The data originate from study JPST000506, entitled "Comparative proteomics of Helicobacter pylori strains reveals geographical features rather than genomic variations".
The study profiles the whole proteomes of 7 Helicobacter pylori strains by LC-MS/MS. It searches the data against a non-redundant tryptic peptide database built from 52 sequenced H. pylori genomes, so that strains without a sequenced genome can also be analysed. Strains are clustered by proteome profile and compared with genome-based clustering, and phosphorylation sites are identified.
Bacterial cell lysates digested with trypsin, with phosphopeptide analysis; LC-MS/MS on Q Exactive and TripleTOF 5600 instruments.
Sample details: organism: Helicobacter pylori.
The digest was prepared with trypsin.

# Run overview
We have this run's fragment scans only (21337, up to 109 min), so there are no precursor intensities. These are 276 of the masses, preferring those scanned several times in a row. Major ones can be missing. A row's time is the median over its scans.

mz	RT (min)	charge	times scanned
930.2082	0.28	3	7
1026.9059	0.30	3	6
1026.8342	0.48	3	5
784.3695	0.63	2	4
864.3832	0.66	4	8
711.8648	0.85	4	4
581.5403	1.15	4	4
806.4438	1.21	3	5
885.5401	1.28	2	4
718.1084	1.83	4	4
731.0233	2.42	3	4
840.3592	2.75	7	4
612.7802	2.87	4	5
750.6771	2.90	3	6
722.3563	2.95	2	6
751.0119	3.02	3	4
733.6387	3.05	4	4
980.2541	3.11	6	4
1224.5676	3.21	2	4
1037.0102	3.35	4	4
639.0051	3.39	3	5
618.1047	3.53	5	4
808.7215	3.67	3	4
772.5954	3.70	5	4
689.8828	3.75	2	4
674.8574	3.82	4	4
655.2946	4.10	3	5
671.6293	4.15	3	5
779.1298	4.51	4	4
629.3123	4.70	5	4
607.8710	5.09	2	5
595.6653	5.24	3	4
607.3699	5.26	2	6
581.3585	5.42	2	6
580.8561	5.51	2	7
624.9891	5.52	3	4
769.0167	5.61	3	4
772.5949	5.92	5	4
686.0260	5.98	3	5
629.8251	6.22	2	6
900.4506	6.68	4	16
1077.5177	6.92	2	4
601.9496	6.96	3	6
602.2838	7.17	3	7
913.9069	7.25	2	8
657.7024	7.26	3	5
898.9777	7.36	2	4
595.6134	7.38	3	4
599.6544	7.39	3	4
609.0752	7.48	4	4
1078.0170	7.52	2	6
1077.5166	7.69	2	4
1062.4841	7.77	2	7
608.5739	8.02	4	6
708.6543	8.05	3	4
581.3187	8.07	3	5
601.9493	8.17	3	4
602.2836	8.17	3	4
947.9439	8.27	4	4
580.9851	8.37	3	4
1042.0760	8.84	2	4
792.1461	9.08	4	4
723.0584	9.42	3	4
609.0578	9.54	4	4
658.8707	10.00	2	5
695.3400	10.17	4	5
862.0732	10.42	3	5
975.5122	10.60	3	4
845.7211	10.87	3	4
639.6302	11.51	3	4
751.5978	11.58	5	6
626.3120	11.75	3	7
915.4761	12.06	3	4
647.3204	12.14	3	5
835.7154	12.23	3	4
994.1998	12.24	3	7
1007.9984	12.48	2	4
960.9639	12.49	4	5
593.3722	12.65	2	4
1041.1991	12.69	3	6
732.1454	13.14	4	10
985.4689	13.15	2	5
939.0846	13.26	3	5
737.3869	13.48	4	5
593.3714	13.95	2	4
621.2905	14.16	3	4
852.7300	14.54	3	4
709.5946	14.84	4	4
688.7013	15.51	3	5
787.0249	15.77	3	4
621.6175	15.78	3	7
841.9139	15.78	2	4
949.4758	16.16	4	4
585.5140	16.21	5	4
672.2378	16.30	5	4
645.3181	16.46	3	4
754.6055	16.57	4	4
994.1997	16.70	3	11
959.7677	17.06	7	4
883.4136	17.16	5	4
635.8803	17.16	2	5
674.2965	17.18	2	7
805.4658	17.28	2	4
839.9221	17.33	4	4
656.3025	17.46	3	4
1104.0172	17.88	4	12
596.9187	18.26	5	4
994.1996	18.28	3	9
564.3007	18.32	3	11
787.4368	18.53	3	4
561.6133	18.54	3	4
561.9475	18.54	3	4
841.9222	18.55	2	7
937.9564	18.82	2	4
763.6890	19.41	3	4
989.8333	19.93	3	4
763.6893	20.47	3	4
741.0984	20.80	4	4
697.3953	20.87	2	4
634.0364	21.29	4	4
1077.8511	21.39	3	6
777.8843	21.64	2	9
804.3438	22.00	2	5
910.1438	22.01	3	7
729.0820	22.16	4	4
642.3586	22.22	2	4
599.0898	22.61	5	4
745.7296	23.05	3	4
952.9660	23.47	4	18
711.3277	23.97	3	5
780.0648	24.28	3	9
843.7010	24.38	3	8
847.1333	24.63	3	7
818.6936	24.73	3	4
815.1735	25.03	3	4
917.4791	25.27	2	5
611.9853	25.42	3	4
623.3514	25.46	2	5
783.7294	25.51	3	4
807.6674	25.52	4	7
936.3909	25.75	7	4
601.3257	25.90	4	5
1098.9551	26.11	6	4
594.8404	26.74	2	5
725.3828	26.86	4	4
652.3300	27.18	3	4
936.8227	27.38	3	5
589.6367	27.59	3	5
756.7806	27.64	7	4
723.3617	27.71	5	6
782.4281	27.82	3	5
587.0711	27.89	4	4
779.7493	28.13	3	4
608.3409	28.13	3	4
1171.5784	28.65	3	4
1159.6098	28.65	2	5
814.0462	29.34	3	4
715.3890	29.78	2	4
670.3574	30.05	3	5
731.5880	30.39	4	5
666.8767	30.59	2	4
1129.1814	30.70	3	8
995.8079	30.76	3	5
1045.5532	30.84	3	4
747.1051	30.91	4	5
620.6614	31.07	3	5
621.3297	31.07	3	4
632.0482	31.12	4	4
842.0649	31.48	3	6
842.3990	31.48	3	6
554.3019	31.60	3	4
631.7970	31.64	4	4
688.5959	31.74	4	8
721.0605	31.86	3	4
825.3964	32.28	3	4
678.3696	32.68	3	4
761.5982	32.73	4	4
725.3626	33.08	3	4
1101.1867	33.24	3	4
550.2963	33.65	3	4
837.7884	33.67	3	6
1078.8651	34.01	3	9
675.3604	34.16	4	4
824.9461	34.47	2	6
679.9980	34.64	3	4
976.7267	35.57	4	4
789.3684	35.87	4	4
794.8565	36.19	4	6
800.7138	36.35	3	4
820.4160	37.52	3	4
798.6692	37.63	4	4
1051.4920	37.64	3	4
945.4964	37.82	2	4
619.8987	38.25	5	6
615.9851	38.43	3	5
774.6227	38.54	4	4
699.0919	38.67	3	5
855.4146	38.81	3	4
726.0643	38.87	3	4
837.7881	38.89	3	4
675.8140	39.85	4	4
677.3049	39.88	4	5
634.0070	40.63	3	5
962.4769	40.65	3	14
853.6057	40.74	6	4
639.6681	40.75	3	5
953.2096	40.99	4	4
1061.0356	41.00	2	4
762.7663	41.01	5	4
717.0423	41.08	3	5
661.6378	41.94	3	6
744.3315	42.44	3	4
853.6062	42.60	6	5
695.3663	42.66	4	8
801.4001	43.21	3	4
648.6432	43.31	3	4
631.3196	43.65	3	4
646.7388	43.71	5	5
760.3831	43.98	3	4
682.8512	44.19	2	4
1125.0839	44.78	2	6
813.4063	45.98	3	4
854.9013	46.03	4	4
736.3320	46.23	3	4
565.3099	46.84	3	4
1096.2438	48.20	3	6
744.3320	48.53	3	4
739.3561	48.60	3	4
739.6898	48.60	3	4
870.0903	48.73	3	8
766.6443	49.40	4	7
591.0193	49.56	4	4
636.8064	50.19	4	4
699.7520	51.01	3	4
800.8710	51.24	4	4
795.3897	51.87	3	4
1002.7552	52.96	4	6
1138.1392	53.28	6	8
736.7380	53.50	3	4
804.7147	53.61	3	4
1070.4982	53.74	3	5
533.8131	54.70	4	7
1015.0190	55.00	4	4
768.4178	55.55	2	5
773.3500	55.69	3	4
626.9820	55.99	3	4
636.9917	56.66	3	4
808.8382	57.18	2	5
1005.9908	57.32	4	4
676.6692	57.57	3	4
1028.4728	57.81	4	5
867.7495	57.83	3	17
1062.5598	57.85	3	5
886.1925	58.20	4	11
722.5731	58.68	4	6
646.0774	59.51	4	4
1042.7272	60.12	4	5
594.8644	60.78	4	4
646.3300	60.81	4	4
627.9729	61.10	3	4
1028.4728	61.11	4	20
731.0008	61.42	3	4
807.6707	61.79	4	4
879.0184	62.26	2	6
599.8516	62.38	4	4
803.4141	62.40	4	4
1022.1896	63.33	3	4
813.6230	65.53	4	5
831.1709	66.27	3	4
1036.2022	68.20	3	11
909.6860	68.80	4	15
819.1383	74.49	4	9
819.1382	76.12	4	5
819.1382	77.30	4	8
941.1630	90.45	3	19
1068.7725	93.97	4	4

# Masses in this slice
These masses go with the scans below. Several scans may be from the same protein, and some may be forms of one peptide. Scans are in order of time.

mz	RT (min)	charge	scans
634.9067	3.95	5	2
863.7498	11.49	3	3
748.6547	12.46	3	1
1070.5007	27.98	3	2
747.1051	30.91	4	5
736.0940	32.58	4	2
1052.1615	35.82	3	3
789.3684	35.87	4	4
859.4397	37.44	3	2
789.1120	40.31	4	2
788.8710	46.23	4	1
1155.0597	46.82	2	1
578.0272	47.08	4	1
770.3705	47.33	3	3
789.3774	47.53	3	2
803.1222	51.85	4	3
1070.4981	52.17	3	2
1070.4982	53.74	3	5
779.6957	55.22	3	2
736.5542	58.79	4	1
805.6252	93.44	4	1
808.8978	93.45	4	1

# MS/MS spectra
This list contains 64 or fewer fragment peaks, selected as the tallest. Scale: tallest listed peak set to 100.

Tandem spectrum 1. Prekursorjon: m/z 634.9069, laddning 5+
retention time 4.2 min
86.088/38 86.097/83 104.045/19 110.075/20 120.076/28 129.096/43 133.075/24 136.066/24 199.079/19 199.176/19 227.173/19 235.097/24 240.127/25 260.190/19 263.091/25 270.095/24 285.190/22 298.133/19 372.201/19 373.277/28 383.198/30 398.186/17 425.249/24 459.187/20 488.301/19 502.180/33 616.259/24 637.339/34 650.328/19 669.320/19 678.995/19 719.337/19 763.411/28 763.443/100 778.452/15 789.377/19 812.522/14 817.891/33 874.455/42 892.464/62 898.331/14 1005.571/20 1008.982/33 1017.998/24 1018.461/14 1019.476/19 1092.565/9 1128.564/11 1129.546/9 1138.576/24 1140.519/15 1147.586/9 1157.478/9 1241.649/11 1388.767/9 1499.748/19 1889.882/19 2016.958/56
Fragment annotation: 86.097 (Imm-L/I); 227.173 (internal LL); 285.190 (b3); 373.277 (y3); 383.198 (b7^2); 425.249 (b5-H2O); 488.301 (y4); 637.339 (b6); 678.995 (b19^3); 763.443 (y7); 817.891 (b15^2); 874.455 (y8-H2O); 892.464 (y8); 1005.571 (y9); 1008.982 (b19-H2O^2); 1017.998 (b19^2); 2016.958 (b19-H2O)
Candidates, best first:
* KGVSAH(cam)QITTGEAC(cam)HLEASMIEGAFDLLK [35%]

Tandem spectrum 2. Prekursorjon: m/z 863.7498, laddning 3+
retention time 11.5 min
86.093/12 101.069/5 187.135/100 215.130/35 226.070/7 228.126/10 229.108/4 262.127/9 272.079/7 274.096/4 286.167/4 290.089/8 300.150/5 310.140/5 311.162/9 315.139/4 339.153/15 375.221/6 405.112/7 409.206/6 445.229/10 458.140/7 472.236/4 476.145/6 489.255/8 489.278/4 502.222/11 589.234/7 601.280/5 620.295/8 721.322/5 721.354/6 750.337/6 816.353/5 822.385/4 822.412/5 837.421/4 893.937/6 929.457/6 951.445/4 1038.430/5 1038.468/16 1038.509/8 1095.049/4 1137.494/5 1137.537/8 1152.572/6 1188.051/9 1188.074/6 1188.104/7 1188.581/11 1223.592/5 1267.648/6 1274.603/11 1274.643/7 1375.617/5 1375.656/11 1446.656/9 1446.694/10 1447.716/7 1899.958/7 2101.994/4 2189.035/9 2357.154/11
Fragment annotation: 375.221 (y3); 472.236 (y4-NH3); 620.295 (y5); 721.354 (y6); 822.412 (y7); 837.421 (y15^2); 893.937 (y16^2); 951.445 (y8); 1038.468 (y9); 1095.049 (y20^2); 1137.537 (y10); 1152.572 (y21^2); 1188.074 (y22^2); 1188.581 (y22^2+i); 1274.603 (y11); 1375.656 (y12); 1446.694 (y13); 1899.958 (y17); 2189.035 (y20); 2357.154 (y22-H2O)
Candidates, best first:
* TLADSSDILNIATHVSETTMNLDK [99%]

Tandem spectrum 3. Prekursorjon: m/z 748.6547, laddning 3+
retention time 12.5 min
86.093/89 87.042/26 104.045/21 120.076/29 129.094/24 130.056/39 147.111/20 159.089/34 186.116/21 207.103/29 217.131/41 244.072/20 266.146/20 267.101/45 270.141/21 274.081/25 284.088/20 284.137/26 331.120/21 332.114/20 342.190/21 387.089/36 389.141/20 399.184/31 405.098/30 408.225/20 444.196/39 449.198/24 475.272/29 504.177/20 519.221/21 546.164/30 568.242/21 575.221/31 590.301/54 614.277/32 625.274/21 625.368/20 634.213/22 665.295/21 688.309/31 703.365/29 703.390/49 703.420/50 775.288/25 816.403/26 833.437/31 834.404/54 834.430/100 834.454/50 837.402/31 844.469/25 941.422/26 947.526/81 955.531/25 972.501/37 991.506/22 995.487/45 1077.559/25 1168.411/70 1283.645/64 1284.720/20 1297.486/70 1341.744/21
Fragment annotation: 147.111 (y1); 159.089 (Imm-W); 590.301 (y5); 703.390 (y6); 834.430 (y7); 947.526 (y8); 1168.411 (b9)
Candidates, best first:
* AYEC(cam)DLDDWEIMIDTNIK [90%]

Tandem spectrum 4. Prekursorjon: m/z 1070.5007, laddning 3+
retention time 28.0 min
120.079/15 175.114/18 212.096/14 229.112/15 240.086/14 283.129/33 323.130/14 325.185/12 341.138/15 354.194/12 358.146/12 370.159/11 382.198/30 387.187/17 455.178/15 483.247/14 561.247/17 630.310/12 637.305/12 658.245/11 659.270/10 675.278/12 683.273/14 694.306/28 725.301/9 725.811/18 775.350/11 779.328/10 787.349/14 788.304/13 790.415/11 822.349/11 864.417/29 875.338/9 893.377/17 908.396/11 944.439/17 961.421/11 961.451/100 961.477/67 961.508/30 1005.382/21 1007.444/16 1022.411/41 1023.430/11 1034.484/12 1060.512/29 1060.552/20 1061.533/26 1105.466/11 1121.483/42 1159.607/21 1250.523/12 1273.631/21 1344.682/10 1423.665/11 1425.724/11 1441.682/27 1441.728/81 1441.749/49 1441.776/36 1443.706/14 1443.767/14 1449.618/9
Fragment annotation: 120.079 (Imm-F); 325.185 (internal PGIG); 637.305 (y5); 658.245 (b5-NH3); 675.278 (b5); 694.306 (y6); 822.349 (b6); 864.417 (y8); 893.377 (b7); 944.439 (y9-NH3); 961.477 (y9); 1005.382 (b8-NH3); 1022.411 (b8); 1060.552 (y10); 1121.483 (b9); 1159.607 (y11); 1250.523 (b10); 1273.631 (y12); 1344.682 (y13); 1441.749 (y14); 1449.618 (b12)
Candidates, best first:
* (cam)-NPENYFAEVEQAAFTPANVVPGIGYSPDR [45%]
* NPE(cam)NYFAEVEQAAFTPANVVPGIGYSPDR [25%]

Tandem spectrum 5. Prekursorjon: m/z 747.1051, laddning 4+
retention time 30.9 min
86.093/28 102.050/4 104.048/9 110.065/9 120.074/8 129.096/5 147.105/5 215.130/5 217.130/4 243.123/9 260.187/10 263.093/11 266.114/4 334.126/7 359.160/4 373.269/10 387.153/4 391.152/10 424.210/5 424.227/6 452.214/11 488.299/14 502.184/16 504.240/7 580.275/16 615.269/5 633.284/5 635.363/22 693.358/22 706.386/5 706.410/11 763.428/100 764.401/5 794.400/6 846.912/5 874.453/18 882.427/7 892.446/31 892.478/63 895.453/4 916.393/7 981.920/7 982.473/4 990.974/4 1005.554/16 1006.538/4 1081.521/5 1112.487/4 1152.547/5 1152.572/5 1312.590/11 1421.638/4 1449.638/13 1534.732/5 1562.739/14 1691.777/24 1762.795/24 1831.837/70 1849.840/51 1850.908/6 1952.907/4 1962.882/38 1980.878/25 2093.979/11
Fragment annotation: 424.227 (a5); 452.214 (b5); 488.299 (y4); 580.275 (b6); 635.363 (y5); 693.358 (b7); 706.410 (y6); 763.428 (y7); 794.400 (b8); 874.453 (y8-H2O); 892.478 (y8); 895.453 (b9); 981.920 (b19-H2O^2); 1005.554 (y9); 1081.521 (b11); 1152.572 (b12); 1312.590 (b13); 1449.638 (b14); 1534.732 (a15); 1562.739 (b15); 1691.777 (b16); 1762.795 (b17); 1831.837 (b18-H2O); 1849.840 (b18); 1962.882 (b19-H2O); 1980.878 (b19); 2093.979 (b20)
Candidates, best first:
* GVSAHQITTGEAC(cam)HLEASMIEGAFDLLK [99%]

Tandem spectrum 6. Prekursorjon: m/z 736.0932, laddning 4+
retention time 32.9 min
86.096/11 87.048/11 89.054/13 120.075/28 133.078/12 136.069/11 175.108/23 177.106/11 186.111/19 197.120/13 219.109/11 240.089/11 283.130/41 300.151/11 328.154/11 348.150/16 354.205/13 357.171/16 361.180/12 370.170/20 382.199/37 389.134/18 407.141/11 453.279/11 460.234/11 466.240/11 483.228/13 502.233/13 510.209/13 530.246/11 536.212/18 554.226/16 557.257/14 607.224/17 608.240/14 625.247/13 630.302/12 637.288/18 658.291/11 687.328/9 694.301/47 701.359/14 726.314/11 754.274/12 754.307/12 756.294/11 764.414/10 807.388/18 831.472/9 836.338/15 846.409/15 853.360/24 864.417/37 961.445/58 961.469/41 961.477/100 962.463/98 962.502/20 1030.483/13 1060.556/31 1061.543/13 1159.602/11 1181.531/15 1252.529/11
Fragment annotation: 86.096 (Imm-L/I); 370.170 (y3-NH3); 536.212 (b4-H2O); 554.226 (b4); 608.240 (b5-NH3); 637.288 (y5); 754.307 (b6); 807.388 (y7); 836.338 (b7-NH3); 846.409 (y8-H2O); 853.360 (b7); 864.417 (y8); 961.477 (y9); 1060.556 (y10); 1159.602 (y11); 1181.531 (b10); 1252.529 (b11)
Candidates, best first:
* ENYFAEVEQAAFTPANVVPGIGYSPDR [90%]

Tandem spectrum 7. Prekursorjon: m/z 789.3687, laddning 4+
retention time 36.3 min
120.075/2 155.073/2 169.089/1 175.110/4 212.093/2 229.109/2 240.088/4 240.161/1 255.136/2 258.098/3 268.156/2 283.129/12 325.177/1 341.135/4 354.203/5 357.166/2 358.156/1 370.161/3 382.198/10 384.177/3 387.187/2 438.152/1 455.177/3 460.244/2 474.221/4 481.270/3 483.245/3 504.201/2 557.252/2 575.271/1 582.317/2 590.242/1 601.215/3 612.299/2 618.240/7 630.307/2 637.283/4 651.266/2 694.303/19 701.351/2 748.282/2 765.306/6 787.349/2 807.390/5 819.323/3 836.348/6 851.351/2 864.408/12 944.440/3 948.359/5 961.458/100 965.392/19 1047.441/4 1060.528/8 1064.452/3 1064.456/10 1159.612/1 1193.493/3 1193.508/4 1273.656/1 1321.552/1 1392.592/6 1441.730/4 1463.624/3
Fragment annotation: 341.135 (b3); 358.156 (internal EVE); 370.161 (y3-NH3); 387.187 (y3); 438.152 (b4-NH3); 455.177 (b4); 474.221 (y4); 504.201 (internal PENY); 575.271 (internal PGIGYS); 601.215 (b5-NH3); 618.240 (b5); 637.283 (y5); 651.266 (internal PENYF); 694.303 (y6); 748.282 (b6-NH3); 765.306 (b6); 807.390 (y7); 819.323 (b7-NH3); 836.348 (b7); 864.408 (y8); 944.440 (y9-NH3); 948.359 (b8-NH3); 961.458 (y9); 965.392 (b8); 1047.441 (b9-NH3); 1060.528 (y10); 1064.456 (b9); 1159.612 (y11); 1193.508 (b10); 1273.656 (y12); 1321.552 (b11); 1392.592 (b12); 1463.624 (b13)
Candidates, best first:
* NPENYFAEVEQAAFSPSNVVPGIGYSPDR [90%]

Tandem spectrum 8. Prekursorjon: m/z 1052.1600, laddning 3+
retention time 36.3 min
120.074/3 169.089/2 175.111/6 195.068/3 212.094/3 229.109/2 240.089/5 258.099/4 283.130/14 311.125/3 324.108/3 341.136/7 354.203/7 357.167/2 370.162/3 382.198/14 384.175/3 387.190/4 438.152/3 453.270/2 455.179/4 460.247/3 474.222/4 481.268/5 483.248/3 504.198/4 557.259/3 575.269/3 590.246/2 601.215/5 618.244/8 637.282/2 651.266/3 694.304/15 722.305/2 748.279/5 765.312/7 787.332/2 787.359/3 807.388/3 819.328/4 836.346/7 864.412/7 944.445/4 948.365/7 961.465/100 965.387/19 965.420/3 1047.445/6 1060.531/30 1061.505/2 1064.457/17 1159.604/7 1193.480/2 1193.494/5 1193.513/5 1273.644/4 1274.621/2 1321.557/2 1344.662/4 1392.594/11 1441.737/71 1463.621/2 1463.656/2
The same neutral mass as scan 7, in a different charge state and at about the same time. Recurring here: that scan's y5, y6, y7, y8, y9, y10, y11 and y12.
Fragment annotation: 341.136 (b3); 370.162 (y3-NH3); 387.190 (y3); 438.152 (b4-NH3); 455.179 (b4); 474.222 (y4); 601.215 (b5-NH3); 618.244 (b5); 637.282 (y5); 651.266 (internal PENYF); 694.304 (y6); 722.305 (internal PENYFA); 748.279 (b6-NH3); 765.312 (b6); 807.388 (y7); 819.328 (b7-NH3); 836.346 (b7); 864.412 (y8); 944.445 (y9-NH3); 948.365 (b8-NH3); 961.465 (y9); 965.387 (b8); 1047.445 (b9-NH3); 1060.531 (y10); 1064.457 (b9); 1159.604 (y11); 1193.513 (b10); 1273.644 (y12); 1321.557 (b11); 1392.594 (b12); 1463.621 (b13); 1463.656 (y27-NH3^2)
Candidates, best first:
* NPENYFAEVEQAAFSPSNVVPGIGYSPDR [90%]

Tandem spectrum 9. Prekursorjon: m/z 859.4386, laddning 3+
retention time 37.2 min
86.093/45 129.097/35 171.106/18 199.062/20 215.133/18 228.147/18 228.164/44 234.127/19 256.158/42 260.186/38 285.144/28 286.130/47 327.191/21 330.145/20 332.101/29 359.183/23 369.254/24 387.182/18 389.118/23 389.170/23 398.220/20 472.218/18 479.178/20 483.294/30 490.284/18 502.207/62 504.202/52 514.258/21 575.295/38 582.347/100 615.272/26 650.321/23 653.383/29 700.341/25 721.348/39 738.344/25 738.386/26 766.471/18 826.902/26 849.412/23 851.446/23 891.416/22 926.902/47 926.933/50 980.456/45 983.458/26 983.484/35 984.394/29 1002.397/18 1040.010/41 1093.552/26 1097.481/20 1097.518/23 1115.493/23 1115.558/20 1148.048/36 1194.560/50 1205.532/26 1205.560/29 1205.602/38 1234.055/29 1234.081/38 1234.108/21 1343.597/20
Fragment annotation: 369.254 (b3); 483.294 (b4); 490.284 (y4); 650.321 (y5); 721.348 (y6); 766.471 (b7); 849.412 (y7); 980.456 (y8); 1093.552 (y9)
Candidates, best first:
* (cam)-VVINVALPYQDLTIMQAC(cam)LETK [40%]

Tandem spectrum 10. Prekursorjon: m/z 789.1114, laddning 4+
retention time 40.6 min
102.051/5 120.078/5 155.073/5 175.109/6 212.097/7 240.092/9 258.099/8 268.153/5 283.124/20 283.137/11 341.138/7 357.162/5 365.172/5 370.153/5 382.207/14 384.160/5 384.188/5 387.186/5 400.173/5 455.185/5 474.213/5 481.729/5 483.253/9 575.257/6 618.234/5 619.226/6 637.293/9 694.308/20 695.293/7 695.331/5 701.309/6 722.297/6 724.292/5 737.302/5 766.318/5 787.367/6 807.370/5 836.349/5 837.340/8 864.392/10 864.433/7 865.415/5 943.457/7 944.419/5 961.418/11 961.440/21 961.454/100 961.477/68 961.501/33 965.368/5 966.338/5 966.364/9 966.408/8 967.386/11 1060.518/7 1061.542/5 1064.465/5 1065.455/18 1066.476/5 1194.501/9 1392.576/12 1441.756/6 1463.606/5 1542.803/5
Fragment annotation: 120.078 (Imm-F); 382.207 (internal PANV); 384.188 (internal TPAN); 619.226 (b5); 637.293 (y5); 694.308 (y6); 766.318 (b6); 837.340 (b7); 864.433 (y8); 943.457 (y9-H2O); 961.477 (y9); 1065.455 (b9); 1194.501 (b10); 1441.756 (y14); 1542.803 (y15)
Candidates, best first:
* NPEN(deam)YFAEVEQAAFTPANVVPGIGYSPDR [45%]
* N(deam)PENYFAEVEQAAFTPANVVPGIGYSPDR [35%]

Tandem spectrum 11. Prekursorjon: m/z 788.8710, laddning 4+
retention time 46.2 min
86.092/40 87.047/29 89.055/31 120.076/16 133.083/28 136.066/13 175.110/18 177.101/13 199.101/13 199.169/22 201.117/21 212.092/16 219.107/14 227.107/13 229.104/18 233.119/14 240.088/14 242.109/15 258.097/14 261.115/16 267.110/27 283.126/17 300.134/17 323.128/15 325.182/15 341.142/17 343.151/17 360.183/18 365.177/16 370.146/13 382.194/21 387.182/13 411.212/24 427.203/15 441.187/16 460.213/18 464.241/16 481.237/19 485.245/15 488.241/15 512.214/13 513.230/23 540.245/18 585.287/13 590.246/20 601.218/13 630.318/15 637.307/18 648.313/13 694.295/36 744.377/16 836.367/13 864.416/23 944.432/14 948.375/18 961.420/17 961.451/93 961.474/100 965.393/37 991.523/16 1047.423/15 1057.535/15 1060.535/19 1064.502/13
Relative to scan 6, this peptide measures about 211.11 Da heavier. Shared peaks include that scan's y8, y9 and y10.
Fragment annotation: 229.104 (y4-NH3^2); 325.182 (internal PGIG); 341.142 (b3); 481.237 (y9^2); 601.218 (b5-NH3); 864.416 (y8); 944.432 (y9-NH3); 948.375 (b8-NH3); 961.474 (y9); 965.393 (b8); 1047.423 (b9-NH3); 1060.535 (y10)
Candidates, best first:
* NPENYFAEVEQAAFTPANVVPGIGYSPDR [60%]

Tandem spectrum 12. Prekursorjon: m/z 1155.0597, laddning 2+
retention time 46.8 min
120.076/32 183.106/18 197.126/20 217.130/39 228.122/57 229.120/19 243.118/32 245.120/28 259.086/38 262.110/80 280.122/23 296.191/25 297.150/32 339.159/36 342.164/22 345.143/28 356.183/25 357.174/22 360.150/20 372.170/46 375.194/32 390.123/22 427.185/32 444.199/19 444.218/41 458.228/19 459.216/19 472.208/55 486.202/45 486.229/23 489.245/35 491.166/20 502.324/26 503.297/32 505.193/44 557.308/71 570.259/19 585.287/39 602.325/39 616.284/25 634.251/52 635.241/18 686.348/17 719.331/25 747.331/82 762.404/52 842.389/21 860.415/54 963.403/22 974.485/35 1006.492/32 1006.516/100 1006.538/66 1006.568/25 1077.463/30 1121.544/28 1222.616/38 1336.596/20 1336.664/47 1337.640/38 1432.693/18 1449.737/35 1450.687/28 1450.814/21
Fragment annotation: 357.174 (internal NIE); 458.228 (internal ELNT); 489.245 (b5); 502.324 (y4); 602.325 (b6); 634.251 (internal PFMEE); 762.404 (y6); 842.389 (b8-H2O); 860.415 (b8); 1006.538 (y8); 1121.544 (y9); 1222.616 (y10); 1336.664 (y11); 1432.693 (y12-NH3); 1449.737 (y12)
Candidates, best first:
* AGVFNIEELNTDPFMEELIK [90%]

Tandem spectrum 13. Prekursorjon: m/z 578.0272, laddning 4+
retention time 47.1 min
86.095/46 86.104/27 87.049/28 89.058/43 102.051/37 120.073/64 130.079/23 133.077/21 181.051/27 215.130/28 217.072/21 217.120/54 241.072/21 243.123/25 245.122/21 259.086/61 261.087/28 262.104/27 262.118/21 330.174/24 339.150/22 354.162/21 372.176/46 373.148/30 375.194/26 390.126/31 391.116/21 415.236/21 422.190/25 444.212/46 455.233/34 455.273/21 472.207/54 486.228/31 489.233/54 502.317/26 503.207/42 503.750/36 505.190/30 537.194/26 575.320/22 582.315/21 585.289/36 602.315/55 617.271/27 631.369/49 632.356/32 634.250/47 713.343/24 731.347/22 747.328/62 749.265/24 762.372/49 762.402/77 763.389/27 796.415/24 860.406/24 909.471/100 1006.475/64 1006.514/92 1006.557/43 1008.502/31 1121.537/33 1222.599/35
Same neutral mass as scan 12, at another charge and at about the same time. Shared peaks include that scan's b5, b6, b8, y4, y6, y9 and y10.
Fragment annotation: 86.095 (Imm-L/I); 354.162 (internal IEE-H2O); 372.176 (internal IEE); 375.194 (b4); 390.126 (internal MEE); 455.233 (y7^2); 472.207 (b5-NH3); 489.233 (b5); 502.317 (y4); 537.194 (internal FMEE); 585.289 (b6-NH3); 602.315 (b6); 631.369 (y5); 634.250 (internal PFMEE); 713.343 (b7-H2O); 747.328 (internal PFMEEL); 762.402 (y6); 860.406 (b8); 909.471 (y7); 1006.514 (y8); 1121.537 (y9); 1222.599 (y10)
Candidates, best first:
* AGVFNIEELNTDPFMEELIK [90%]

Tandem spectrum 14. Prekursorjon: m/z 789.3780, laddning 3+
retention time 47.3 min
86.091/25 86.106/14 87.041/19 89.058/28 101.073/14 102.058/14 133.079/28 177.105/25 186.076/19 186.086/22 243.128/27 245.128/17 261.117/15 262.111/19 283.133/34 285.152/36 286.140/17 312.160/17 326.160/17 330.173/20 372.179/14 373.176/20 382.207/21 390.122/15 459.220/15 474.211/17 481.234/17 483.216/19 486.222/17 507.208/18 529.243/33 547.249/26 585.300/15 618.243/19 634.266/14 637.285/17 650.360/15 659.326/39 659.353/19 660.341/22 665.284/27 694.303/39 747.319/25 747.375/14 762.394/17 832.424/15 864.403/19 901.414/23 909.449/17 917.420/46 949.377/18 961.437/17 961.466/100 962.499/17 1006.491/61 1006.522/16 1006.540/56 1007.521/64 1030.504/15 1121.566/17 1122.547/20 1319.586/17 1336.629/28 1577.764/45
Fragment annotation: 101.073 (a1); 186.086 (b2); 285.152 (b3); 529.243 (b5-NH3); 659.353 (b6); 762.394 (y6); 909.449 (y7); 917.420 (b8); 1006.522 (y8); 1030.504 (b9); 1121.566 (y9); 1319.586 (y11-NH3); 1336.629 (y11)
Candidates, best first:
* (cam)-AGVFNIEELNTDPFMEELIK [35%]

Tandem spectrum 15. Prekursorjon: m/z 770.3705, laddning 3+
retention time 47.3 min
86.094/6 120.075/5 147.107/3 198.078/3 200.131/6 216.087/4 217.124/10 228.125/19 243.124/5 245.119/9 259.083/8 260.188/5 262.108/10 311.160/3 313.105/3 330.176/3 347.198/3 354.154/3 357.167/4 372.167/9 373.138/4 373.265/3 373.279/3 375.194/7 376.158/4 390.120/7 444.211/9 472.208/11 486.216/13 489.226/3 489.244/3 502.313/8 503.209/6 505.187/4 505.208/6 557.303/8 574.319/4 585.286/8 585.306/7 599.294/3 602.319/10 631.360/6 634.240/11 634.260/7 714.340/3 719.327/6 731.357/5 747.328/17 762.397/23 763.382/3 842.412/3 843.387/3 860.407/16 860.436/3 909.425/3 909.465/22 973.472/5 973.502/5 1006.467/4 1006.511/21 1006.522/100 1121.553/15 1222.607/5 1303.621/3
Same neutral mass as scan 13, in a different charge state and at about the same time. Shared peaks include that scan's b8, y4, y5, y6, y7, y8, y9 and y10.
Fragment annotation: 86.094 (Imm-L/I); 373.279 (y3); 375.194 (b4); 472.208 (b5-NH3); 486.216 (internal NIEE); 489.244 (b5); 502.313 (y4); 505.208 (internal PFME); 585.306 (b6-NH3); 602.319 (b6); 631.360 (y5); 714.340 (b7-NH3); 731.357 (b7); 762.397 (y6); 842.412 (b8-H2O); 843.387 (b8-NH3); 860.407 (b8); 909.465 (y7); 973.502 (b9); 1006.522 (y8); 1121.553 (y9); 1222.607 (y10); 1303.621 (b12)
Candidates, best first:
* AGVFNIEELNTDPFMEELIK [99%]

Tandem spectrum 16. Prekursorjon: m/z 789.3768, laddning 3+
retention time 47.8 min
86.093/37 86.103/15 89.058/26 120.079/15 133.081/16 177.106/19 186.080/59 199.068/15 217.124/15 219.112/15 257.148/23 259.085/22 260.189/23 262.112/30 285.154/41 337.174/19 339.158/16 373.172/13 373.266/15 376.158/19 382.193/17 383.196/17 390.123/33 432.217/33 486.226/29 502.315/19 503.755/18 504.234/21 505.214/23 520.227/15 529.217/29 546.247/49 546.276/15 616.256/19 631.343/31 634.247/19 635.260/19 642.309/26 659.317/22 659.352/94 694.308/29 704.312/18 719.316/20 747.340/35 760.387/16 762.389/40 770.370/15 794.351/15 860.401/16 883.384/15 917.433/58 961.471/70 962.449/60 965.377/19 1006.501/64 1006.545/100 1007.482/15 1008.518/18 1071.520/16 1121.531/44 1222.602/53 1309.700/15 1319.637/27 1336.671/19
Fragment annotation: 120.079 (Imm-F); 285.154 (b3); 432.217 (b4); 502.315 (y4); 505.214 (internal PFME); 546.276 (b5); 659.352 (b6); 747.340 (internal PFMEEL); 770.370 (b7-H2O); 917.433 (b8); 1006.545 (y8); 1222.602 (y10); 1319.637 (y11-NH3); 1336.671 (y11)
Candidates, best first:
* (cam)-AGVFNIEELNTDPFMEELIK [40%]

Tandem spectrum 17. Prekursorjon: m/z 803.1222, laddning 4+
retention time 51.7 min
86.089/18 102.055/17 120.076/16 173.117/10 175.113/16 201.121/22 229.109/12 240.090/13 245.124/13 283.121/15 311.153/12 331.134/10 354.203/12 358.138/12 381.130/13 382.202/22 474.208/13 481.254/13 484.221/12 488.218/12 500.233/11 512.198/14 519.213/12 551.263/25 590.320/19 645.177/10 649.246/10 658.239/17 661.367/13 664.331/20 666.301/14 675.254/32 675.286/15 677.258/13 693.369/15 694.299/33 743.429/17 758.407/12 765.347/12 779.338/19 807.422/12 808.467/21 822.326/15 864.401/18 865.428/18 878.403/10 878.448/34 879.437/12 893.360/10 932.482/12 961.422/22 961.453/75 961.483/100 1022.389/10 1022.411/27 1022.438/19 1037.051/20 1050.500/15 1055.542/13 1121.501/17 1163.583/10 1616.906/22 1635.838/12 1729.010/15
Fragment annotation: 102.055 (Imm-E); 229.109 (y4-NH3^2); 481.254 (y9^2); 658.239 (b5-NH3); 664.331 (y13-NH3^2); 675.286 (b5); 807.422 (y7); 822.326 (b6); 961.483 (y9); 1022.411 (b8); 1121.501 (b9)
Candidates, best first:
* (cam)-NPENYFAEVEQAAFTPANVVPGIGYSPDR [35%]

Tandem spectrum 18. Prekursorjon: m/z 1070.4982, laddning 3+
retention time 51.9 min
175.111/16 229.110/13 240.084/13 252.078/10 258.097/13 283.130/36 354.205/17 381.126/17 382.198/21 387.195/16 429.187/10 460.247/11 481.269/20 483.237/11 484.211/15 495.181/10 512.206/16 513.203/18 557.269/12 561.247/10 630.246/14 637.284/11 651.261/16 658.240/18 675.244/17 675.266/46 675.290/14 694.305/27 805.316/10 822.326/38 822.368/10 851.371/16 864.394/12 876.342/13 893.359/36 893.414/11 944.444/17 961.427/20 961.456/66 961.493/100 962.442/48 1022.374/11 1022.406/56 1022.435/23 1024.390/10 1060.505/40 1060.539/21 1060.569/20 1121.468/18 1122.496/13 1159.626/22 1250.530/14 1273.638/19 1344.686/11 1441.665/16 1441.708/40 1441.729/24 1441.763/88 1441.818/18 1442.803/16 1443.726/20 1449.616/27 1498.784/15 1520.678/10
Relative to scan 6, the neutral mass is about 268.13 Da heavier. Recurring here: scan 6's y5, y9, y10 and y11. Shifted by that mass: scan 6's b6 to 1022.435 (b8 here), b7 to 1121.468 (b9 here), b11 to 1520.678 (b13 here).
Fragment annotation: 229.110 (y4-NH3^2); 387.195 (y3); 481.269 (internal PANVV); 484.211 (a4); 495.181 (b4-NH3); 512.206 (b4); 637.284 (y5); 658.240 (b5-NH3); 675.266 (b5); 694.305 (y6); 805.316 (b6-NH3); 822.326 (b6); 876.342 (b7-NH3); 893.359 (b7); 944.444 (y9-NH3); 961.456 (y9); 1022.435 (b8); 1060.539 (y10); 1121.468 (b9); 1159.626 (y11); 1250.530 (b10); 1273.638 (y12); 1344.686 (y13); 1441.729 (y14); 1449.616 (b12); 1520.678 (b13)
Candidates, best first:
* (cam)-NPENYFAEVEQAAFTPANVVPGIGYSPDR [60%]
* NPE(cam)NYFAEVEQAAFTPANVVPGIGYSPDR [10%]

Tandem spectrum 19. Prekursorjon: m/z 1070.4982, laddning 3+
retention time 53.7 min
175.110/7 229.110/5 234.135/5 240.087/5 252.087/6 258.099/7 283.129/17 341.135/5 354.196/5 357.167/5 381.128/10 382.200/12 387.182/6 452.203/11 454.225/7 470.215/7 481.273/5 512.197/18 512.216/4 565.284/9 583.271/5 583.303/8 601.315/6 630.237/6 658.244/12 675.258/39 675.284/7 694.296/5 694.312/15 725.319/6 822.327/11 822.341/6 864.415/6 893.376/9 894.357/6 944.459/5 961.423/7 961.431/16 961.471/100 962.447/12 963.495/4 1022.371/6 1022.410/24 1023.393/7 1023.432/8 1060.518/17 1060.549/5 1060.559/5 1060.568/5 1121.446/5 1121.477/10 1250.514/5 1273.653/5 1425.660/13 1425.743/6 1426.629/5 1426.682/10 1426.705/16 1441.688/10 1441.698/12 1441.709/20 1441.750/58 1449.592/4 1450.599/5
Fragment annotation: 481.273 (internal PANVV); 512.216 (b4); 658.244 (b5-NH3); 675.284 (b5); 694.312 (y6); 822.341 (b6); 864.415 (y8); 893.376 (b7); 944.459 (y9-NH3); 961.471 (y9); 1022.410 (b8); 1060.549 (y10); 1121.477 (b9); 1250.514 (b10); 1273.653 (y12); 1441.750 (y14)
Candidates, best first:
* (cam)-NPENYFAEVEQAAFTPANVVPGIGYSPDR [25%]
* NPE(cam)NYFAEVEQAAFTPANVVPGIGYSPDR [10%]

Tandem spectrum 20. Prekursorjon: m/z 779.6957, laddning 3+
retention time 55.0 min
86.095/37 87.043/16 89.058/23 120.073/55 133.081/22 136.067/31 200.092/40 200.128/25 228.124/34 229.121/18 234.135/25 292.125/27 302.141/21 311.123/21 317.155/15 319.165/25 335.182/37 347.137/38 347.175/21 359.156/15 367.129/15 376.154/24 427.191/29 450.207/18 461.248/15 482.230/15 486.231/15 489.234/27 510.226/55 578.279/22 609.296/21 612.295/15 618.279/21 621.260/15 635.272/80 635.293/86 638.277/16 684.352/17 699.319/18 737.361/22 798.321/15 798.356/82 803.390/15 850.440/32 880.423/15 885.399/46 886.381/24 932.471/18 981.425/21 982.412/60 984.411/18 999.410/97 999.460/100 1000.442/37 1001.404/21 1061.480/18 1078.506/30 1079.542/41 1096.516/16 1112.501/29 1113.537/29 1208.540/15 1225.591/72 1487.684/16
Fragment annotation: 86.095 (Imm-L/I); 347.175 (b4); 510.226 (b5); 578.279 (y5); 618.279 (y6-NH3); 621.260 (b6-NH3); 635.293 (y6); 638.277 (b6); 737.361 (b7); 798.356 (y7); 850.440 (b8); 885.399 (y8); 981.425 (y9-H2O); 982.412 (y9-NH3); 1061.480 (b10-NH3); 1078.506 (b10); 1096.516 (y19-NH3^2); 1112.501 (y10); 1225.591 (b11); 1487.684 (y13)
Candidates, best first:
* GAAFYQVINNFINSYGQDTSK [90%]

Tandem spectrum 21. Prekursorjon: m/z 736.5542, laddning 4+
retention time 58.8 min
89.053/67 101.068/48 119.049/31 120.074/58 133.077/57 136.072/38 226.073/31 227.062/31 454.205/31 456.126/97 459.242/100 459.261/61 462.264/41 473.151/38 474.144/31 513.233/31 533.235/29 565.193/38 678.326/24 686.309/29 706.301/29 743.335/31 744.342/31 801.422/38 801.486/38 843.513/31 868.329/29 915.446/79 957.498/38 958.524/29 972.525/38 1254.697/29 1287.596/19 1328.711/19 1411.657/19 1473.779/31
Fragment annotation: none
Candidates, best first: unknown

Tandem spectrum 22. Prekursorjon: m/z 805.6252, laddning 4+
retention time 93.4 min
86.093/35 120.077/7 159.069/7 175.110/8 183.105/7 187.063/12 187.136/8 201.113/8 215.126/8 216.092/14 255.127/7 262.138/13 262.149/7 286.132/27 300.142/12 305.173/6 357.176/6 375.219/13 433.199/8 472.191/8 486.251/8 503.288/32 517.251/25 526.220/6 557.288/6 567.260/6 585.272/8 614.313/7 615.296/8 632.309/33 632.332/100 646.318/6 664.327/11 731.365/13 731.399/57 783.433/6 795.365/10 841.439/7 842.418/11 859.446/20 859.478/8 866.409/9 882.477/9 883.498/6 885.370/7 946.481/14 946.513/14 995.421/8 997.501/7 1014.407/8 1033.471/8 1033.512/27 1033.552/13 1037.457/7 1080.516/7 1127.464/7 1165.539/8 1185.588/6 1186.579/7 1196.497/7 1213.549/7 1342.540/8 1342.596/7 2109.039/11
Fragment annotation: 86.093 (Imm-L/I); 262.149 (y2); 357.176 (b4); 503.288 (y4); 614.313 (y5-H2O); 615.296 (y5-NH3); 632.332 (y5); 731.399 (y6); 841.439 (y7-H2O); 842.418 (y7-NH3); 859.478 (y7); 946.481 (y8); 1033.512 (y9); 1037.457 (b19^2); 1080.516 (y19^2)
Candidates, best first:
* DAIGDLFSQITESAHTEEELSSQVEQLSR [90%]

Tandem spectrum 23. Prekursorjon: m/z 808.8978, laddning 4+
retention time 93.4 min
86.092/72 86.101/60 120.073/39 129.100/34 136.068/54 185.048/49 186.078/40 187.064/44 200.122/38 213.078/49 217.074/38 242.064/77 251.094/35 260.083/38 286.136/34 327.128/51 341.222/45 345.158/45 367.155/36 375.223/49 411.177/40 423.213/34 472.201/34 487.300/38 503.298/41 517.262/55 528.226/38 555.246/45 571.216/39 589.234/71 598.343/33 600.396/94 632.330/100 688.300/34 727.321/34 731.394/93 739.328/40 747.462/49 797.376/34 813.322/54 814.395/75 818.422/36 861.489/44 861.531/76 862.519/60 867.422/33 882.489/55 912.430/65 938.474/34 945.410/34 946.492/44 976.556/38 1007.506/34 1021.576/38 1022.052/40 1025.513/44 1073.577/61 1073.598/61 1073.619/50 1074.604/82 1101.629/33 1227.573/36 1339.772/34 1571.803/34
Fragment annotation: 472.201 (b5); 503.298 (y4); 632.330 (y5); 731.394 (y6); 867.422 (b24^3)
Candidates, best first:
* DAIGDLFSQIIESAHTEEELSSKVEQLSR at M+1 [60%]
* DSGLDTVSVTDC(cam)HIVLGYLNPDNFLGGLIK [15%]

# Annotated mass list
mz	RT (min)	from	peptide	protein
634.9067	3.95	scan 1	KGVSAH(cam)QITTGEAC(cam)HLEASMIEGAFDLLK (only a guess)	hypB, if the peptide is right
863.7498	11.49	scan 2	TLADSSDILNIATHVSETTMNLDK	a variant or close relative of Chemotaxis protein (A0AAX0RIZ2)
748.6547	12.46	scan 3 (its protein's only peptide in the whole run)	AYEC(cam)DLDDWEIMIDTNIK	SDR family oxidoreductase (A0AAW9KQK1) (rests on one peptide)
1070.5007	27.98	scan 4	(cam)-NPENYFAEVEQAAFTPANVVPGIGYSPDR (only a guess)	a variant or close relative of katA, if the peptide is right
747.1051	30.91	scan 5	GVSAHQITTGEAC(cam)HLEASMIEGAFDLLK	hypB
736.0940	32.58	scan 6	ENYFAEVEQAAFTPANVVPGIGYSPDR	a variant or close relative of katA
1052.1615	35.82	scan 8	NPENYFAEVEQAAFSPSNVVPGIGYSPDR	a variant or close relative of katA
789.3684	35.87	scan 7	NPENYFAEVEQAAFSPSNVVPGIGYSPDR	a variant or close relative of katA
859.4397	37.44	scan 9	(cam)-VVINVALPYQDLTIMQAC(cam)LETK (only a guess)	a variant or close relative of Saccharopine dehydrogenase (A0A2A6UY84), if the peptide is right
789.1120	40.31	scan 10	NPEN(deam)YFAEVEQAAFTPANVVPGIGYSPDR (only a guess)	a variant or close relative of katA, if the peptide is right
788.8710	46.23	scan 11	NPENYFAEVEQAAFTPANVVPGIGYSPDR (uncertain)	a variant or close relative of katA, if the peptide is right
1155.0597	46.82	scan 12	AGVFNIEELNTDPFMEELIK	Saccharopine dehydrogenase (A0A2A6UY84)
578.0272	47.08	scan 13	AGVFNIEELNTDPFMEELIK	Saccharopine dehydrogenase (A0A2A6UY84)
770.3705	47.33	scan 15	AGVFNIEELNTDPFMEELIK	Saccharopine dehydrogenase (A0A2A6UY84)
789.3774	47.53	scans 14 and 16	(cam)-AGVFNIEELNTDPFMEELIK (only a guess)	Saccharopine dehydrogenase (A0A2A6UY84), if the peptide is right
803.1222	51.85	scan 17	(cam)-NPENYFAEVEQAAFTPANVVPGIGYSPDR (only a guess)	a variant or close relative of katA, if the peptide is right
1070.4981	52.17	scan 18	(cam)-NPENYFAEVEQAAFTPANVVPGIGYSPDR (uncertain)	a variant or close relative of katA, if the peptide is right
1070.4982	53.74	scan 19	(cam)-NPENYFAEVEQAAFTPANVVPGIGYSPDR (only a guess)	a variant or close relative of katA, if the peptide is right
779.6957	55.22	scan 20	GAAFYQVINNFINSYGQDTSK	Heme transporter BhuA (A0AAD1DAA1)
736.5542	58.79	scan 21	unlabelled	-
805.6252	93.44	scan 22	DAIGDLFSQITESAHTEEELSSQVEQLSR	a variant or close relative of Chemotaxis protein (A0AAX0RIZ2)
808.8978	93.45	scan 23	DAIGDLFSQIIESAHTEEELSSKVEQLSR at M+1 (uncertain)	Chemotaxis protein (A0AAX0RIZ2), if the peptide is right

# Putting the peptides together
- Scans 2 and 22: 2 peptides of Chemotaxis protein (BB432_07480, A0AAX0RIZ2) or of its close relatives. Scan 23 may belong here too.
- Scans 6, 7 and 8: 2 peptides of Catalase (katA, P77872) or of its close relatives. Scans 4, 10, 11, 17, 18 and 19 may belong here too.